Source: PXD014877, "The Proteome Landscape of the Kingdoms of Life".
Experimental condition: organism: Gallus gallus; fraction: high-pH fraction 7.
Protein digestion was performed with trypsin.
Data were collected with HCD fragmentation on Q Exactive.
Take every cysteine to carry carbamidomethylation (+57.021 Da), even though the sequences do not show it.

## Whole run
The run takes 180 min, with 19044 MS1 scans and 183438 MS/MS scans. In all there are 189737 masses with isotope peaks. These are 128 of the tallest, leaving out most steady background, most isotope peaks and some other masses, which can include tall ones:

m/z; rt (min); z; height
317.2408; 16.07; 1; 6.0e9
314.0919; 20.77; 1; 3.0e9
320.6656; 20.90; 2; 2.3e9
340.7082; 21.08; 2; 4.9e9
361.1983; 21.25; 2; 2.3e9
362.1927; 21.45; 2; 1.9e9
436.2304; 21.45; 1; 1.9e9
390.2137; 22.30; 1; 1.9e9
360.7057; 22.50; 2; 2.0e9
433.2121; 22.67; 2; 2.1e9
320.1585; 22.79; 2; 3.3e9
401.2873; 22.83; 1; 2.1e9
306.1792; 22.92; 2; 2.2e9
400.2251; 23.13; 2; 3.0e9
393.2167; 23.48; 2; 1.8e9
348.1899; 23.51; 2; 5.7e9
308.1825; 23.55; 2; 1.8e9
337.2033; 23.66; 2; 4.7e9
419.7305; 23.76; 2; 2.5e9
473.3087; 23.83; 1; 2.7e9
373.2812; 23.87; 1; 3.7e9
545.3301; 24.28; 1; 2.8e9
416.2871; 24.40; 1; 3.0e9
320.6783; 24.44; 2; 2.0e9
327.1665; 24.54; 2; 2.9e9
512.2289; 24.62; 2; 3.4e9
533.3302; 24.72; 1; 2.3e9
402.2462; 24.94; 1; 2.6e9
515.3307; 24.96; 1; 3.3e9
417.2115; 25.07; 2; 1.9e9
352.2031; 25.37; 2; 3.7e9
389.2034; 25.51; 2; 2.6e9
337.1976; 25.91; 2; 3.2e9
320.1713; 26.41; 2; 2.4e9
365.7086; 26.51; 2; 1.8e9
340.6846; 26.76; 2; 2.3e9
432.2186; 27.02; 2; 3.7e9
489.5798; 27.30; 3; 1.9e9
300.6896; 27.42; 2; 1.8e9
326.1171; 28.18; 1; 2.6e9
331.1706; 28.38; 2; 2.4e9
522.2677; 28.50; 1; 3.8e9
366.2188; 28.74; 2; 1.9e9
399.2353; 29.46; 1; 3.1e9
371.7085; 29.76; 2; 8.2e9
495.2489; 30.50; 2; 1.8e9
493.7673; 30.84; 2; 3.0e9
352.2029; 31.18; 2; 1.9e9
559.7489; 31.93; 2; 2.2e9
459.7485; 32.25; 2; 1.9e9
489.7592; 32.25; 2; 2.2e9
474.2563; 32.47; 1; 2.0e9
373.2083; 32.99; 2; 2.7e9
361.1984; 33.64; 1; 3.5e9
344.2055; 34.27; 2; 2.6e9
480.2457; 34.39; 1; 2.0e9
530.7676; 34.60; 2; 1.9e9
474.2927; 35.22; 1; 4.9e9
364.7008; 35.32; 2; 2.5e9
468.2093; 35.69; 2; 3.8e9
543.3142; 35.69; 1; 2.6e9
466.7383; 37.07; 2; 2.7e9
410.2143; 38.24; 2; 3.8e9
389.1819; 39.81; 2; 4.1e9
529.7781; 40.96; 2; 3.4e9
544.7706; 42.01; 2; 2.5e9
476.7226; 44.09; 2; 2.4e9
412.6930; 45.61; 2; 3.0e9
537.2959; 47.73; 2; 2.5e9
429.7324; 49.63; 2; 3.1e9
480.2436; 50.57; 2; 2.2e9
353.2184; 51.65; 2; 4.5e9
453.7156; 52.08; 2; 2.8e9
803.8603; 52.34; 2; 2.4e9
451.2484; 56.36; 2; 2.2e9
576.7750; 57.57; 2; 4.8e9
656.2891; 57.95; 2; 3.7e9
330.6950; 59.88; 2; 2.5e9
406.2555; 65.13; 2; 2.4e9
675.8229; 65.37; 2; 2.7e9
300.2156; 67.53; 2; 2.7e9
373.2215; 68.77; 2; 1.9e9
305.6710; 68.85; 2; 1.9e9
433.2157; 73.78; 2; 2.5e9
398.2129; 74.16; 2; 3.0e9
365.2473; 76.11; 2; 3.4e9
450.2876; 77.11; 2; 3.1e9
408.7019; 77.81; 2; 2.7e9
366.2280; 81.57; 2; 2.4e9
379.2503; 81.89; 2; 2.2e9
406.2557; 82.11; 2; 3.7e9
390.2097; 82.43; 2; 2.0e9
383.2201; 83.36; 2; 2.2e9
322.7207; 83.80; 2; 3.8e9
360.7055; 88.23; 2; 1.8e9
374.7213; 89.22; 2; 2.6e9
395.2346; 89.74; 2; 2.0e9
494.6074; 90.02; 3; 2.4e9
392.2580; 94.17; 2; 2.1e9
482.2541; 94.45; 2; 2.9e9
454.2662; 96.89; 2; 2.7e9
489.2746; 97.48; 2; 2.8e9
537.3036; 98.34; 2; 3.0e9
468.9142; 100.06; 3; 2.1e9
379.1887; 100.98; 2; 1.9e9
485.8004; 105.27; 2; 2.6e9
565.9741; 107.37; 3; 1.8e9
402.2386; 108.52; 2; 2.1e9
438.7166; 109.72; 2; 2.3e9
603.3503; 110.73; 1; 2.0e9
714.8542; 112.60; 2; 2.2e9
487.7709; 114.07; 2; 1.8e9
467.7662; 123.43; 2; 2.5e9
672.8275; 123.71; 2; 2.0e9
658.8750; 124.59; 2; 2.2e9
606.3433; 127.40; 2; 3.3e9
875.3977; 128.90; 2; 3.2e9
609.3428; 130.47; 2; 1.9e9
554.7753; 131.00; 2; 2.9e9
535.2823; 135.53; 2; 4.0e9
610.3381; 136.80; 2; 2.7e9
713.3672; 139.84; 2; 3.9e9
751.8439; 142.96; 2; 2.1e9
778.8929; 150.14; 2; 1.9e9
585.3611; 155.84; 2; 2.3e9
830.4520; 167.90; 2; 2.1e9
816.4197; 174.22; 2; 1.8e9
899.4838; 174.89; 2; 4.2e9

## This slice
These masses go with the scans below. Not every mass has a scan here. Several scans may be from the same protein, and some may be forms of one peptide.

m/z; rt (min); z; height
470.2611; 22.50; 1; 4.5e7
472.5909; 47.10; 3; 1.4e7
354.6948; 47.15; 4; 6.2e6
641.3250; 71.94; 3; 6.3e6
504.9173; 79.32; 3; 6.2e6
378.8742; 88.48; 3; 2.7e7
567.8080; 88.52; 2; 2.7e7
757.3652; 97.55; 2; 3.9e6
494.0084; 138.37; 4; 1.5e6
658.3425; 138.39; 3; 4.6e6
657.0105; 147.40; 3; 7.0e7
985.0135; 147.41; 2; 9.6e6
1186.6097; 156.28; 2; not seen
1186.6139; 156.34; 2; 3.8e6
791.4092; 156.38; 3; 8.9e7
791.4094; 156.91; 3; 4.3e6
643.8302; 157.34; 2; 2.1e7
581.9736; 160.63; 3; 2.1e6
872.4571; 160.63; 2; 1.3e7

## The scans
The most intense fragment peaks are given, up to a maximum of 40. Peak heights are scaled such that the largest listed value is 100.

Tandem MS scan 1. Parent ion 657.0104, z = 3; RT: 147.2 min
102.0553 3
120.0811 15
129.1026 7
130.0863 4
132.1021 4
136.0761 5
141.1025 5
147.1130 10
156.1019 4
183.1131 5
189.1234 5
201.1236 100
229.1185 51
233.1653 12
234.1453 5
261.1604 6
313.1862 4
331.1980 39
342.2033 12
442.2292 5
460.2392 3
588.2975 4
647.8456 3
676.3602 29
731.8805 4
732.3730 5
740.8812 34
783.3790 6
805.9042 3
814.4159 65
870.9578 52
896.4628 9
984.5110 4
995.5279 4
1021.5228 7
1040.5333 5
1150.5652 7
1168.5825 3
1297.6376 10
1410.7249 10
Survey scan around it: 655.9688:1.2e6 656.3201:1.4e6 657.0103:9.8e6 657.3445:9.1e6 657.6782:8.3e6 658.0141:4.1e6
Proposed peptide: DILFEGGPRPWIQEPSK 0.99
Protein: Nucleoporin 210 (NUP210, A0A8V1A6M1)
Marked peaks: 102.0553: imm E, 120.0811: imm F, 129.1026: y1-H2O, 130.0863: y1-NH3, 147.1130: y1, 201.1236: a2, 229.1185: b2, 233.1653: int(LF-CO), 234.1453: y2, 261.1604: int(LF), 313.1862: y3-H2O, 331.1980: y3, 342.2033: b3, 442.2292: y4-H2O, 460.2392: y4, 588.2975: y5, 647.8456: y11++, 676.3602: y12++, 731.8805: y13-H2O++, 732.3730: y13-NH3++, 740.8812: y13++, 805.9042: y14-NH3++, 814.4159: y14++, 870.9578: y15++, 984.5110: y8

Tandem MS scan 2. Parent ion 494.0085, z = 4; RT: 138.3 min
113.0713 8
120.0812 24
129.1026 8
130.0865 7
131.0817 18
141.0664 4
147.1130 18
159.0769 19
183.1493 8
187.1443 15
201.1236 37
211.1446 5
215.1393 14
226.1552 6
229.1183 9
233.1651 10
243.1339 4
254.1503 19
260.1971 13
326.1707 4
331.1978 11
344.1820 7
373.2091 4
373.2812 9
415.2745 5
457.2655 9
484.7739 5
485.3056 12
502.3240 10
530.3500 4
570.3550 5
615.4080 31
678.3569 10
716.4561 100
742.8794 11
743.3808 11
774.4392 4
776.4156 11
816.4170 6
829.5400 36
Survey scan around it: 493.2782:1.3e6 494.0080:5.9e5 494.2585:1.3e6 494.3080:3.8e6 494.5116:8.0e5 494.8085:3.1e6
Proposed peptide: DILFEGGPRPW[Trp->Kynurenin]IQEPSK 0.35
Protein: Nucleoporin 210 (NUP210, A0A8V1A6M1), if the peptide is right
Marked peaks: 120.0812: imm F, 129.1026: y1-H2O, 130.0865: y1-NH3, 147.1130: y1, 201.1236: a2, 229.1183: b2, 331.1978: y3, 678.3569: y12++, 742.8794: y13++, 743.3808: y13++ iso1, 816.4170: y14++

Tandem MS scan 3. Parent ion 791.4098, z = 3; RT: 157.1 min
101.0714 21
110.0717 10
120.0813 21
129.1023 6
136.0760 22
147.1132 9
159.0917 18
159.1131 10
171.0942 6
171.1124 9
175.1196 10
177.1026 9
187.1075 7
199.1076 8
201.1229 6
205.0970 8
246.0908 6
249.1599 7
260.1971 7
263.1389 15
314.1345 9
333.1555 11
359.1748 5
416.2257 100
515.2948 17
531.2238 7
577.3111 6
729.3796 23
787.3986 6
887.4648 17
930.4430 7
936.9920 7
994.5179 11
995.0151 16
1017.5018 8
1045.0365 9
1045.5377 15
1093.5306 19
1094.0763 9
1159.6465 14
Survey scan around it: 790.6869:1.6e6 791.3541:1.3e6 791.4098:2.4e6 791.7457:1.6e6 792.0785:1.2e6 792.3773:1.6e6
Proposed peptide: VSPTDVSIYNHPDVQAELFIK 0.90
Protein: Nucleoporin 210 (NUP210, A0A8V1A6M1)
Marked peaks: 101.0714: imm Q, 110.0717: imm H, 120.0813: imm F, 129.1023: y1-H2O, 136.0760: imm Y, 147.1132: y1, 159.1131: a2, 187.1075: b2, 260.1971: y2, 314.1345: int(PTD), 729.3796: y19+++, 787.3986: y13++, 887.4648: y15++, 936.9920: y16++, 994.5179: y17++, 995.0151: y17++ iso1, 1045.0365: y18++, 1045.5377: y9-NH3, 1159.6465: y10

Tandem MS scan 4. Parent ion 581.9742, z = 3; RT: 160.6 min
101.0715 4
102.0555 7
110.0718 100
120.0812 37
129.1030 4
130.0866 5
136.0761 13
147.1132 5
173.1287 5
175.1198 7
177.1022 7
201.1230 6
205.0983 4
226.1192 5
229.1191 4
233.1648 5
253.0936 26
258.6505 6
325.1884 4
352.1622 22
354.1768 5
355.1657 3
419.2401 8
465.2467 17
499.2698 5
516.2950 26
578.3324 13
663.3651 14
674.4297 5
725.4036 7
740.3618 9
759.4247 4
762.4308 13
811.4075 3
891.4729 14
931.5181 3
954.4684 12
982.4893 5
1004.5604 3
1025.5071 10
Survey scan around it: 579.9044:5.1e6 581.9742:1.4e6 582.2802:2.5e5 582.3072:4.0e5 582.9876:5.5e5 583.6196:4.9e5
Proposed peptide: IN[Deamidated]SAPQQIEVFPPFR 0.95
Protein: Nucleoporin 210 (NUP210, A0A8V1A6M1)
Marked peaks: 101.0715: imm Q, 102.0555: imm E, 120.0812: imm F, 175.1198: y1, 201.1230: a2, 229.1191: b2, 258.6505: y4++, 354.1768: int(PQQ), 419.2401: y3, 499.2698: y4-NH3, 516.2950: y4, 663.3651: y5, 740.3618: b7, 762.4308: y6, 891.4729: y7, 982.4893: b9, 1004.5604: y8

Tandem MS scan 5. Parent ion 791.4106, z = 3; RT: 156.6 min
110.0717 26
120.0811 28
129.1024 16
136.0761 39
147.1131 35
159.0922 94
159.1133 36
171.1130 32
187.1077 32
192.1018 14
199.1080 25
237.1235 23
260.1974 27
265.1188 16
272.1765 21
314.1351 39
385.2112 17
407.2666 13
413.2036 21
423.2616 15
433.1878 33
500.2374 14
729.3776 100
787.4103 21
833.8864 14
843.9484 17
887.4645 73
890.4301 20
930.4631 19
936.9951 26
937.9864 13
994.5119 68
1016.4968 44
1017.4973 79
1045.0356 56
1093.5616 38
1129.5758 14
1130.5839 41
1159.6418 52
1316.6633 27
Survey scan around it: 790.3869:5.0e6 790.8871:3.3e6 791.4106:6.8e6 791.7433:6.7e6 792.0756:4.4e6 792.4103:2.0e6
The same precursor as scan 3. The peaks in common include scan 3's y2, y10, y13++, y15++, y16++, y17++, y18++ and y19+++.
Proposed peptide: VSPTDVSIYNHPDVQAELFIK 0.99
Protein: Nucleoporin 210 (NUP210, A0A8V1A6M1)
Marked peaks: 110.0717: imm H, 120.0811: imm F, 129.1024: y1-H2O, 136.0761: imm Y, 147.1131: y1, 159.1133: a2, 171.1130: int(PT-CO), 187.1077: b2, 199.1080: int(PT), 260.1974: y2, 314.1351: int(PTD), 385.2112: b4, 407.2666: y3, 413.2036: int(PTDV), 500.2374: b5, 729.3776: y19+++, 787.4103: y13++, 843.9484: y14++, 887.4645: y15++, 936.9951: y16++, 994.5119: y17++, 1045.0356: y18++, 1093.5616: y19++, 1159.6418: y10

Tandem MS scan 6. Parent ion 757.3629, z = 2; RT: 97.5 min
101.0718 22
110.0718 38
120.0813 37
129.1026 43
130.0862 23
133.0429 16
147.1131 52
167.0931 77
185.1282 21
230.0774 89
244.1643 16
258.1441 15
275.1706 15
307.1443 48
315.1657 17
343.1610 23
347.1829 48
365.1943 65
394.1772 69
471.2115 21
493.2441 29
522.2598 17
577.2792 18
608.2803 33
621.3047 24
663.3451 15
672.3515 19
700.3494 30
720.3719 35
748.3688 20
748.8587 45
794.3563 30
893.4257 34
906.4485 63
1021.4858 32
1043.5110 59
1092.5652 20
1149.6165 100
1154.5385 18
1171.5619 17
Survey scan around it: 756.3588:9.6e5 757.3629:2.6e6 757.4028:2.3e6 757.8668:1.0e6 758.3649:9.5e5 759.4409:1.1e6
Proposed peptide: NN[Deamidated]IQHWVQVSCK 0.70; N[Deamidated]NIQHWVQVSCK 0.30
The peaks do not settle the modification site.
Protein: Nucleoporin 210 (NUP210, A0A8V1A6M1)
Marked peaks, taking the likeliest candidate: 101.0718: imm Q, 110.0718: imm H, 129.1026: y1-H2O, 130.0862: y1-NH3, 133.0429: imm C(cam), 147.1131: y1, 230.0774: b2, 307.1443: y2, 315.1657: a3, 343.1610: b3, 394.1772: y3, 493.2441: y4, 522.2598: y8++, 577.2792: y9-H2O++, 608.2803: b5, 621.3047: y5, 700.3494: y11++, 720.3719: y6, 748.3688: precursor-H2O++, 748.8587: precursor-NH3++, 794.3563: b6, 893.4257: b7, 906.4485: y7, 1021.4858: b8, 1043.5110: y8, 1154.5385: y9-NH3, 1171.5619: y9

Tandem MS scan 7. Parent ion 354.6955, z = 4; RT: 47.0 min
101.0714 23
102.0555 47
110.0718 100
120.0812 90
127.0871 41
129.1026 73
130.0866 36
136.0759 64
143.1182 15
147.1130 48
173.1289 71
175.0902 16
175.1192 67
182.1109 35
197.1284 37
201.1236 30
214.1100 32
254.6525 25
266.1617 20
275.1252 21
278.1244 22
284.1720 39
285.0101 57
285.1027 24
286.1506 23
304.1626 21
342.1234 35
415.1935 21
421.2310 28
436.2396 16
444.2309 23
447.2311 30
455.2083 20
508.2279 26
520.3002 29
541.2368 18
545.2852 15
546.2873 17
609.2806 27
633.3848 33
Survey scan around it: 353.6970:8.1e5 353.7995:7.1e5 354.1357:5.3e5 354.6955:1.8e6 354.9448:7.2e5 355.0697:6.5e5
Proposed peptide: M[Oxidation]HGLQTVLVHHK 0.99
Protein: Nucleoporin 210 (NUP210, A0A8V1A6M1)
Marked peaks: 101.0714: imm Q, 110.0718: imm H, 129.1026: y1-H2O, 130.0866: y1-NH3, 147.1130: y1, 266.1617: y2-H2O, 278.1244: b3-CH4SO, 284.1720: y2, 285.1027: b2, 342.1234: b3, 421.2310: y3, 455.2083: b4, 520.3002: y4, 633.3848: y5

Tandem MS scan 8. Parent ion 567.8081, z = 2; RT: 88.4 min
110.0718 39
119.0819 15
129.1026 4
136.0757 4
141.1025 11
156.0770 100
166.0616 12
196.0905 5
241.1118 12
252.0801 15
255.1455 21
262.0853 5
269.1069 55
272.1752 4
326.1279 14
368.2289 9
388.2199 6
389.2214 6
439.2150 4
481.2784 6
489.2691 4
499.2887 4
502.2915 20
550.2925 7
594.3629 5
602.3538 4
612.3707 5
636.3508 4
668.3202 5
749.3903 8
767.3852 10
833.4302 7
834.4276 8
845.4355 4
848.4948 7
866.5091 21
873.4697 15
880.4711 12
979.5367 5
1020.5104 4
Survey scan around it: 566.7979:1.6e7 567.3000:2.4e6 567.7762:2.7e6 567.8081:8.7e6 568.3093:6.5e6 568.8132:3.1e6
Proposed peptide: MHGLQTVLVH 0.99
Protein: Nucleoporin 210 (NUP210, A0A8V1A6M1)
Marked peaks: 110.0718: imm H, 156.0770: y1, 241.1118: a2, 255.1455: y2, 269.1069: b2, 326.1279: b3, 368.2289: y3, 439.2150: b4, 502.2915: y9++, 668.3202: b6, 767.3852: b7, 848.4948: y8-H2O, 866.5091: y8, 880.4711: b8, 979.5367: b9

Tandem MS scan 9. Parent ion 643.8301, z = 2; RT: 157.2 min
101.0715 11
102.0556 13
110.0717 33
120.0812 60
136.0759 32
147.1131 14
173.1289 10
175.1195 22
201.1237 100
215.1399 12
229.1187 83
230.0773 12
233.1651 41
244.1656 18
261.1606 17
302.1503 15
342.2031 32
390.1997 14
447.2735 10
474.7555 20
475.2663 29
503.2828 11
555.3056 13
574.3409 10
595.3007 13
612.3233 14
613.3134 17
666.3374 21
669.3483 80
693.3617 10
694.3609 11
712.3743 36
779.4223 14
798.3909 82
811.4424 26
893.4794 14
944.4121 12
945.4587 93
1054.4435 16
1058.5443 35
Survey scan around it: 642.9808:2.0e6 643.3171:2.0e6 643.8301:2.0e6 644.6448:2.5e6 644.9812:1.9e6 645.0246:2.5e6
Compared with scan 1, this peptide measures about 682.36 Da lighter. Recurring here: that scan's b2 and b3. Shifted by that mass: that scan's y8 to 302.1503 (y2 here).
Proposed peptide: DILFEGGPRPW 0.99
Protein: Nucleoporin 210 (NUP210, A0A8V1A6M1)
Marked peaks: 102.0556: imm E, 120.0812: imm F, 201.1237: a2, 229.1187: b2, 233.1651: int(LF-CO), 261.1606: int(LF), 302.1503: y2, 342.2031: b3, 555.3056: y4, 595.3007: y5-NH3, 612.3233: y5, 669.3483: y6, 798.3909: y7, 945.4587: y8, 1058.5443: y9

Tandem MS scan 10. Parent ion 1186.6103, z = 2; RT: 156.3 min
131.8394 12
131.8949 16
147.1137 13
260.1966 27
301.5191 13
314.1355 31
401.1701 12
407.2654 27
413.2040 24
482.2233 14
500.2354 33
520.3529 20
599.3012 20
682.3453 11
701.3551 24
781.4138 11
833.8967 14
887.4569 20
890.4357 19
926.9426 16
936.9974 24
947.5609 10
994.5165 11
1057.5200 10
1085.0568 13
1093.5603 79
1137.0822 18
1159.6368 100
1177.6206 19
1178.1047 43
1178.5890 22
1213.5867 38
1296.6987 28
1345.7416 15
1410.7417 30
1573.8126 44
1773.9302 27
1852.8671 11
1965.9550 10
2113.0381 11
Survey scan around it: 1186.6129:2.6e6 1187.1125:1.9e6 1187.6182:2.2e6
The same neutral mass as scan 3, at another charge. The peaks in common include that scan's y1, y2, y10, y15++, y16++ and y17++.
Proposed peptide: VSPTDVSIYNHPDVQAELFIK 0.99
Protein: Nucleoporin 210 (NUP210, A0A8V1A6M1)
Marked peaks: 147.1137: y1, 260.1966: y2, 314.1355: int(PTD), 401.1701: int(SPTD), 407.2654: y3, 413.2040: int(PTDV), 482.2233: b5-H2O, 500.2354: b5, 520.3529: y4, 599.3012: b6, 781.4138: b8-H2O, 887.4569: y15++, 926.9426: b17++, 936.9974: y16++, 947.5609: y8, 994.5165: y17++, 1085.0568: y19-NH3++, 1093.5603: y19++, 1137.0822: y20++, 1159.6368: y10, 1177.6206: precursor-H2O++, 1178.1047: precursor-NH3++, 1213.5867: b11, 1296.6987: y11, 1410.7417: y12, 1573.8126: y13, 1773.9302: y15, 1852.8671: b17, 1965.9550: b18, 2113.0381: b19

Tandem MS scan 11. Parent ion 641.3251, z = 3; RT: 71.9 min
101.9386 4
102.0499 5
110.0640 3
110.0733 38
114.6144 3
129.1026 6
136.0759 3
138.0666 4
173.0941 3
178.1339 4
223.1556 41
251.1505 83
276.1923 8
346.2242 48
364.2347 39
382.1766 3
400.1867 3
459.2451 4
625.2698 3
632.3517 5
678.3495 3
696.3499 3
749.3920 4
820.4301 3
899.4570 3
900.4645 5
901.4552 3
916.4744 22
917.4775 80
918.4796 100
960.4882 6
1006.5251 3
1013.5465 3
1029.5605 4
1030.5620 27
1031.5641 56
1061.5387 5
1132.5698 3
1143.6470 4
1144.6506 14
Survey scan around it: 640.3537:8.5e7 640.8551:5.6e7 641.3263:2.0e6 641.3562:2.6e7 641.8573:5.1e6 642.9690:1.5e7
Proposed peptide: SGTTAISATATGYQQSHLK 0.60
Protein: Nucleoporin 210 (NUP210, A0A8V1A6M1), if the peptide is right
Marked peaks: 110.0733: imm H, 129.1026: y1-H2O, 136.0759: imm Y, 400.1867: b5-H2O, 696.3499: y13++, 960.4882: y8, 1061.5387: y9, 1132.5698: y10

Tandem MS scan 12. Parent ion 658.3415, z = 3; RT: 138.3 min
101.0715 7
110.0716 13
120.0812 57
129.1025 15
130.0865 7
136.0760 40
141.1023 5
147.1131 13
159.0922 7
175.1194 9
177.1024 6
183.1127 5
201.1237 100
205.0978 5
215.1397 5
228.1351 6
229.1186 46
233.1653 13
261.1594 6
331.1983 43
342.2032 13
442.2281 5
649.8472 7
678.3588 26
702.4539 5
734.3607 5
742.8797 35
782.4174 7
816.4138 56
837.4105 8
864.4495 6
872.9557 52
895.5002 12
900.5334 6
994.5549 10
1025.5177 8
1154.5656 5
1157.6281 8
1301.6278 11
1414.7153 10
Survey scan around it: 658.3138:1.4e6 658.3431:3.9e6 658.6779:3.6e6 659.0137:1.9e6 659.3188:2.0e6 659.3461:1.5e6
Proposed peptide: DILFEGGPRPW[Trp->Kynurenin]IQEPSK 0.35
Protein: Nucleoporin 210 (NUP210, A0A8V1A6M1), if the peptide is right
Marked peaks: 101.0715: imm Q, 120.0812: imm F, 129.1025: y1-H2O, 130.0865: y1-NH3, 147.1131: y1, 159.0922: imm W, 201.1237: a2, 229.1186: b2, 233.1653: int(LF-CO), 261.1594: int(LF), 331.1983: y3, 342.2032: b3, 442.2281: y4-H2O, 649.8472: y11++, 678.3588: y12++, 734.3607: y13-NH3++, 742.8797: y13++, 816.4138: y14++, 864.4495: y15-NH3++, 872.9557: y15++

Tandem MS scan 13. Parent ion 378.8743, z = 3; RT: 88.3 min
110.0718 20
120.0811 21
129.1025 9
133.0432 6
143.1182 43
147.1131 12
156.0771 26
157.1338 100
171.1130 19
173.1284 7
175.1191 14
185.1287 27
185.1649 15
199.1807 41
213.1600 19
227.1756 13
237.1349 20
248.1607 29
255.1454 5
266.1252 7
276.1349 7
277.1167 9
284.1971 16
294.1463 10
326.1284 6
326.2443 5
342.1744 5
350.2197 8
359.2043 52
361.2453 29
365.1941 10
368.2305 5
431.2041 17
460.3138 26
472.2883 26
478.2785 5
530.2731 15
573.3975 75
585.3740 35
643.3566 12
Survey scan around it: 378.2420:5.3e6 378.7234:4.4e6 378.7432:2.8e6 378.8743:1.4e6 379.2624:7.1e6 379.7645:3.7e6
Same neutral mass as scan 8, at another charge and at about the same time. The peaks in common include scan 8's b3, y1, y2 and y3.
Proposed peptide: MHGLQTVLVH 0.60
Protein: Nucleoporin 210 (NUP210, A0A8V1A6M1), if the peptide is right
Marked peaks: 110.0718: imm H, 156.0771: y1, 237.1349: y2-H2O, 255.1454: y2, 326.1284: b3, 350.2197: y3-H2O, 368.2305: y3

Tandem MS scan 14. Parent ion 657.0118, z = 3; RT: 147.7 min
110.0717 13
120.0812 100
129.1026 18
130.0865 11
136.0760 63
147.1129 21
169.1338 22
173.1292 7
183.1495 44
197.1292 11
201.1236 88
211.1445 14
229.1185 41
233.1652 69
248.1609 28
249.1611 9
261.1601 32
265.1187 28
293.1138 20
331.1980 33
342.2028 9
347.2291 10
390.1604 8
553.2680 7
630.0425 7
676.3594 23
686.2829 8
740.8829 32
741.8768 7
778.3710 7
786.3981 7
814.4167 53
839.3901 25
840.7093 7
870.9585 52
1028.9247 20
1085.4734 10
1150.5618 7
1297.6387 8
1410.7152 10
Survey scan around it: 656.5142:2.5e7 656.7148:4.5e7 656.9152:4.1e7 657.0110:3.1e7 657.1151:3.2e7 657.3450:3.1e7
Same precursor as scan 1. Shared peaks include that scan's b2, b3, y1, y3, y12++, y13++, y14++ and y15++.
Proposed peptide: DILFEGGPRPWIQEPSK 0.90
Protein: Nucleoporin 210 (NUP210, A0A8V1A6M1)
Marked peaks: 120.0812: imm F, 129.1026: y1-H2O, 130.0865: y1-NH3, 147.1129: y1, 201.1236: a2, 229.1185: b2, 233.1652: int(LF-CO), 261.1601: int(LF), 331.1980: y3, 342.2028: b3, 676.3594: y12++, 740.8829: y13++, 814.4167: y14++, 870.9585: y15++

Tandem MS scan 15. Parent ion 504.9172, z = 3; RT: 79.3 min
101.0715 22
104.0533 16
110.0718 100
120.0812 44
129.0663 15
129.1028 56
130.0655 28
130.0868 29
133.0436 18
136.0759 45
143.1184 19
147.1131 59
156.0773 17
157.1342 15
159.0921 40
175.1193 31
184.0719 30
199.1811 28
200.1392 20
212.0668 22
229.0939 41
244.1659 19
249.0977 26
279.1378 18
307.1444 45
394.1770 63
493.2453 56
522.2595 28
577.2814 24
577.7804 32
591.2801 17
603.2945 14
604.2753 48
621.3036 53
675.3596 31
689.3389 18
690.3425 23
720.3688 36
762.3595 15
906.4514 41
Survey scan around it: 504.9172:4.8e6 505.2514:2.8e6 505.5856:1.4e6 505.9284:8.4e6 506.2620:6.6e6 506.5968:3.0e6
Proposed peptide: NNIQHWVQVSCK 0.99
Protein: Nucleoporin 210 (NUP210, A0A8V1A6M1)
Marked peaks: 101.0715: imm Q, 110.0718: imm H, 129.1028: y1-H2O, 130.0868: y1-NH3, 133.0436: imm C(cam), 147.1131: y1, 159.0921: imm W, 212.0668: b2-NH3, 229.0939: b2, 307.1444: y2, 394.1770: y3, 493.2453: y4, 522.2595: y8++, 577.2814: y9-H2O++, 577.7804: y9-NH3++, 603.2945: y5-H2O, 604.2753: y5-NH3, 621.3036: y5, 720.3688: y6, 906.4514: y7

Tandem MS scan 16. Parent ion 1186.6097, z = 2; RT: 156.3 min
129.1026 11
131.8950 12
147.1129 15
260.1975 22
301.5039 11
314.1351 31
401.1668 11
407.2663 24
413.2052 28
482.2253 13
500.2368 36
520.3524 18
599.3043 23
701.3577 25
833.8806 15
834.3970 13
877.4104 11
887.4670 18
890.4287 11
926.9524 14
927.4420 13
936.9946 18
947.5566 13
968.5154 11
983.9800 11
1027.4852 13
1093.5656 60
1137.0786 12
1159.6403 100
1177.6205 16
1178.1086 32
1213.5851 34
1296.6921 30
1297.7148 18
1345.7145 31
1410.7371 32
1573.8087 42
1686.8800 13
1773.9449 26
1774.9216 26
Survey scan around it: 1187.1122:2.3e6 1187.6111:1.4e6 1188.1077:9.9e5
Same precursor as scan 10 and at about the same time. Recurring here: scan 10's y11, y12, y13, y15, y15++, y16++, y19++ and y20++.
Proposed peptide: VSPTDVSIYNHPDVQAELFIK 0.99
Protein: Nucleoporin 210 (NUP210, A0A8V1A6M1)
Marked peaks: 129.1026: y1-H2O, 147.1129: y1, 260.1975: y2, 314.1351: int(PTD), 401.1668: int(SPTD), 407.2663: y3, 413.2052: int(PTDV), 482.2253: b5-H2O, 500.2368: b5, 520.3524: y4, 599.3043: b6, 887.4670: y15++, 926.9524: b17++, 936.9946: y16++, 947.5566: y8, 1093.5656: y19++, 1137.0786: y20++, 1159.6403: y10, 1177.6205: precursor-H2O++, 1178.1086: precursor-NH3++, 1213.5851: b11, 1296.6921: y11, 1410.7371: y12, 1573.8087: y13, 1686.8800: y14, 1773.9449: y15

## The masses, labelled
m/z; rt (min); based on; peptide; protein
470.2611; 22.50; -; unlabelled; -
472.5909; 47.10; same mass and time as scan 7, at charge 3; M[Oxidation]HGLQTVLVHHK; NUP210
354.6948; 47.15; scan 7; M[Oxidation]HGLQTVLVHHK; NUP210
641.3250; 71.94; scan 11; SGTTAISATATGYQQSHLK (uncertain); NUP210, if the peptide is right
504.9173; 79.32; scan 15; NNIQHWVQVSCK; NUP210
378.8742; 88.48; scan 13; MHGLQTVLVH (uncertain); NUP210, if the peptide is right
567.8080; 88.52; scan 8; MHGLQTVLVH; NUP210
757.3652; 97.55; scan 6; NN[Deamidated]IQHWVQVSCK (site uncertain); NUP210
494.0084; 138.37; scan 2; DILFEGGPRPW[Trp->Kynurenin]IQEPSK (only a guess); NUP210, if the peptide is right
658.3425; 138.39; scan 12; DILFEGGPRPW[Trp->Kynurenin]IQEPSK (only a guess); NUP210, if the peptide is right
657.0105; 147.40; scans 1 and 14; DILFEGGPRPWIQEPSK; NUP210
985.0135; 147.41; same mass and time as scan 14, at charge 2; DILFEGGPRPWIQEPSK; NUP210
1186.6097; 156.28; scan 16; VSPTDVSIYNHPDVQAELFIK; NUP210
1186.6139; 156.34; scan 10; VSPTDVSIYNHPDVQAELFIK; NUP210
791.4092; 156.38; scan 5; VSPTDVSIYNHPDVQAELFIK; NUP210
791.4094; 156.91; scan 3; VSPTDVSIYNHPDVQAELFIK; NUP210
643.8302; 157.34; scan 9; DILFEGGPRPW; NUP210
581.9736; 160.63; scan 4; IN[Deamidated]SAPQQIEVFPPFR; NUP210
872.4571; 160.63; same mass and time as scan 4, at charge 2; IN[Deamidated]SAPQQIEVFPPFR; NUP210

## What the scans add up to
- Scans 1, 3, 4, 5, 6, 7, 8, 9, 10, 14, 15 and 16: 7 peptides of Nucleoporin 210 (NUP210, A0A8V1A6M1). These scans cover residues 657-673, 698-709, 835-846, 893-913 and 1064-1078 of its 1928 residues. Scans 2, 11, 12 and 13 may belong here too.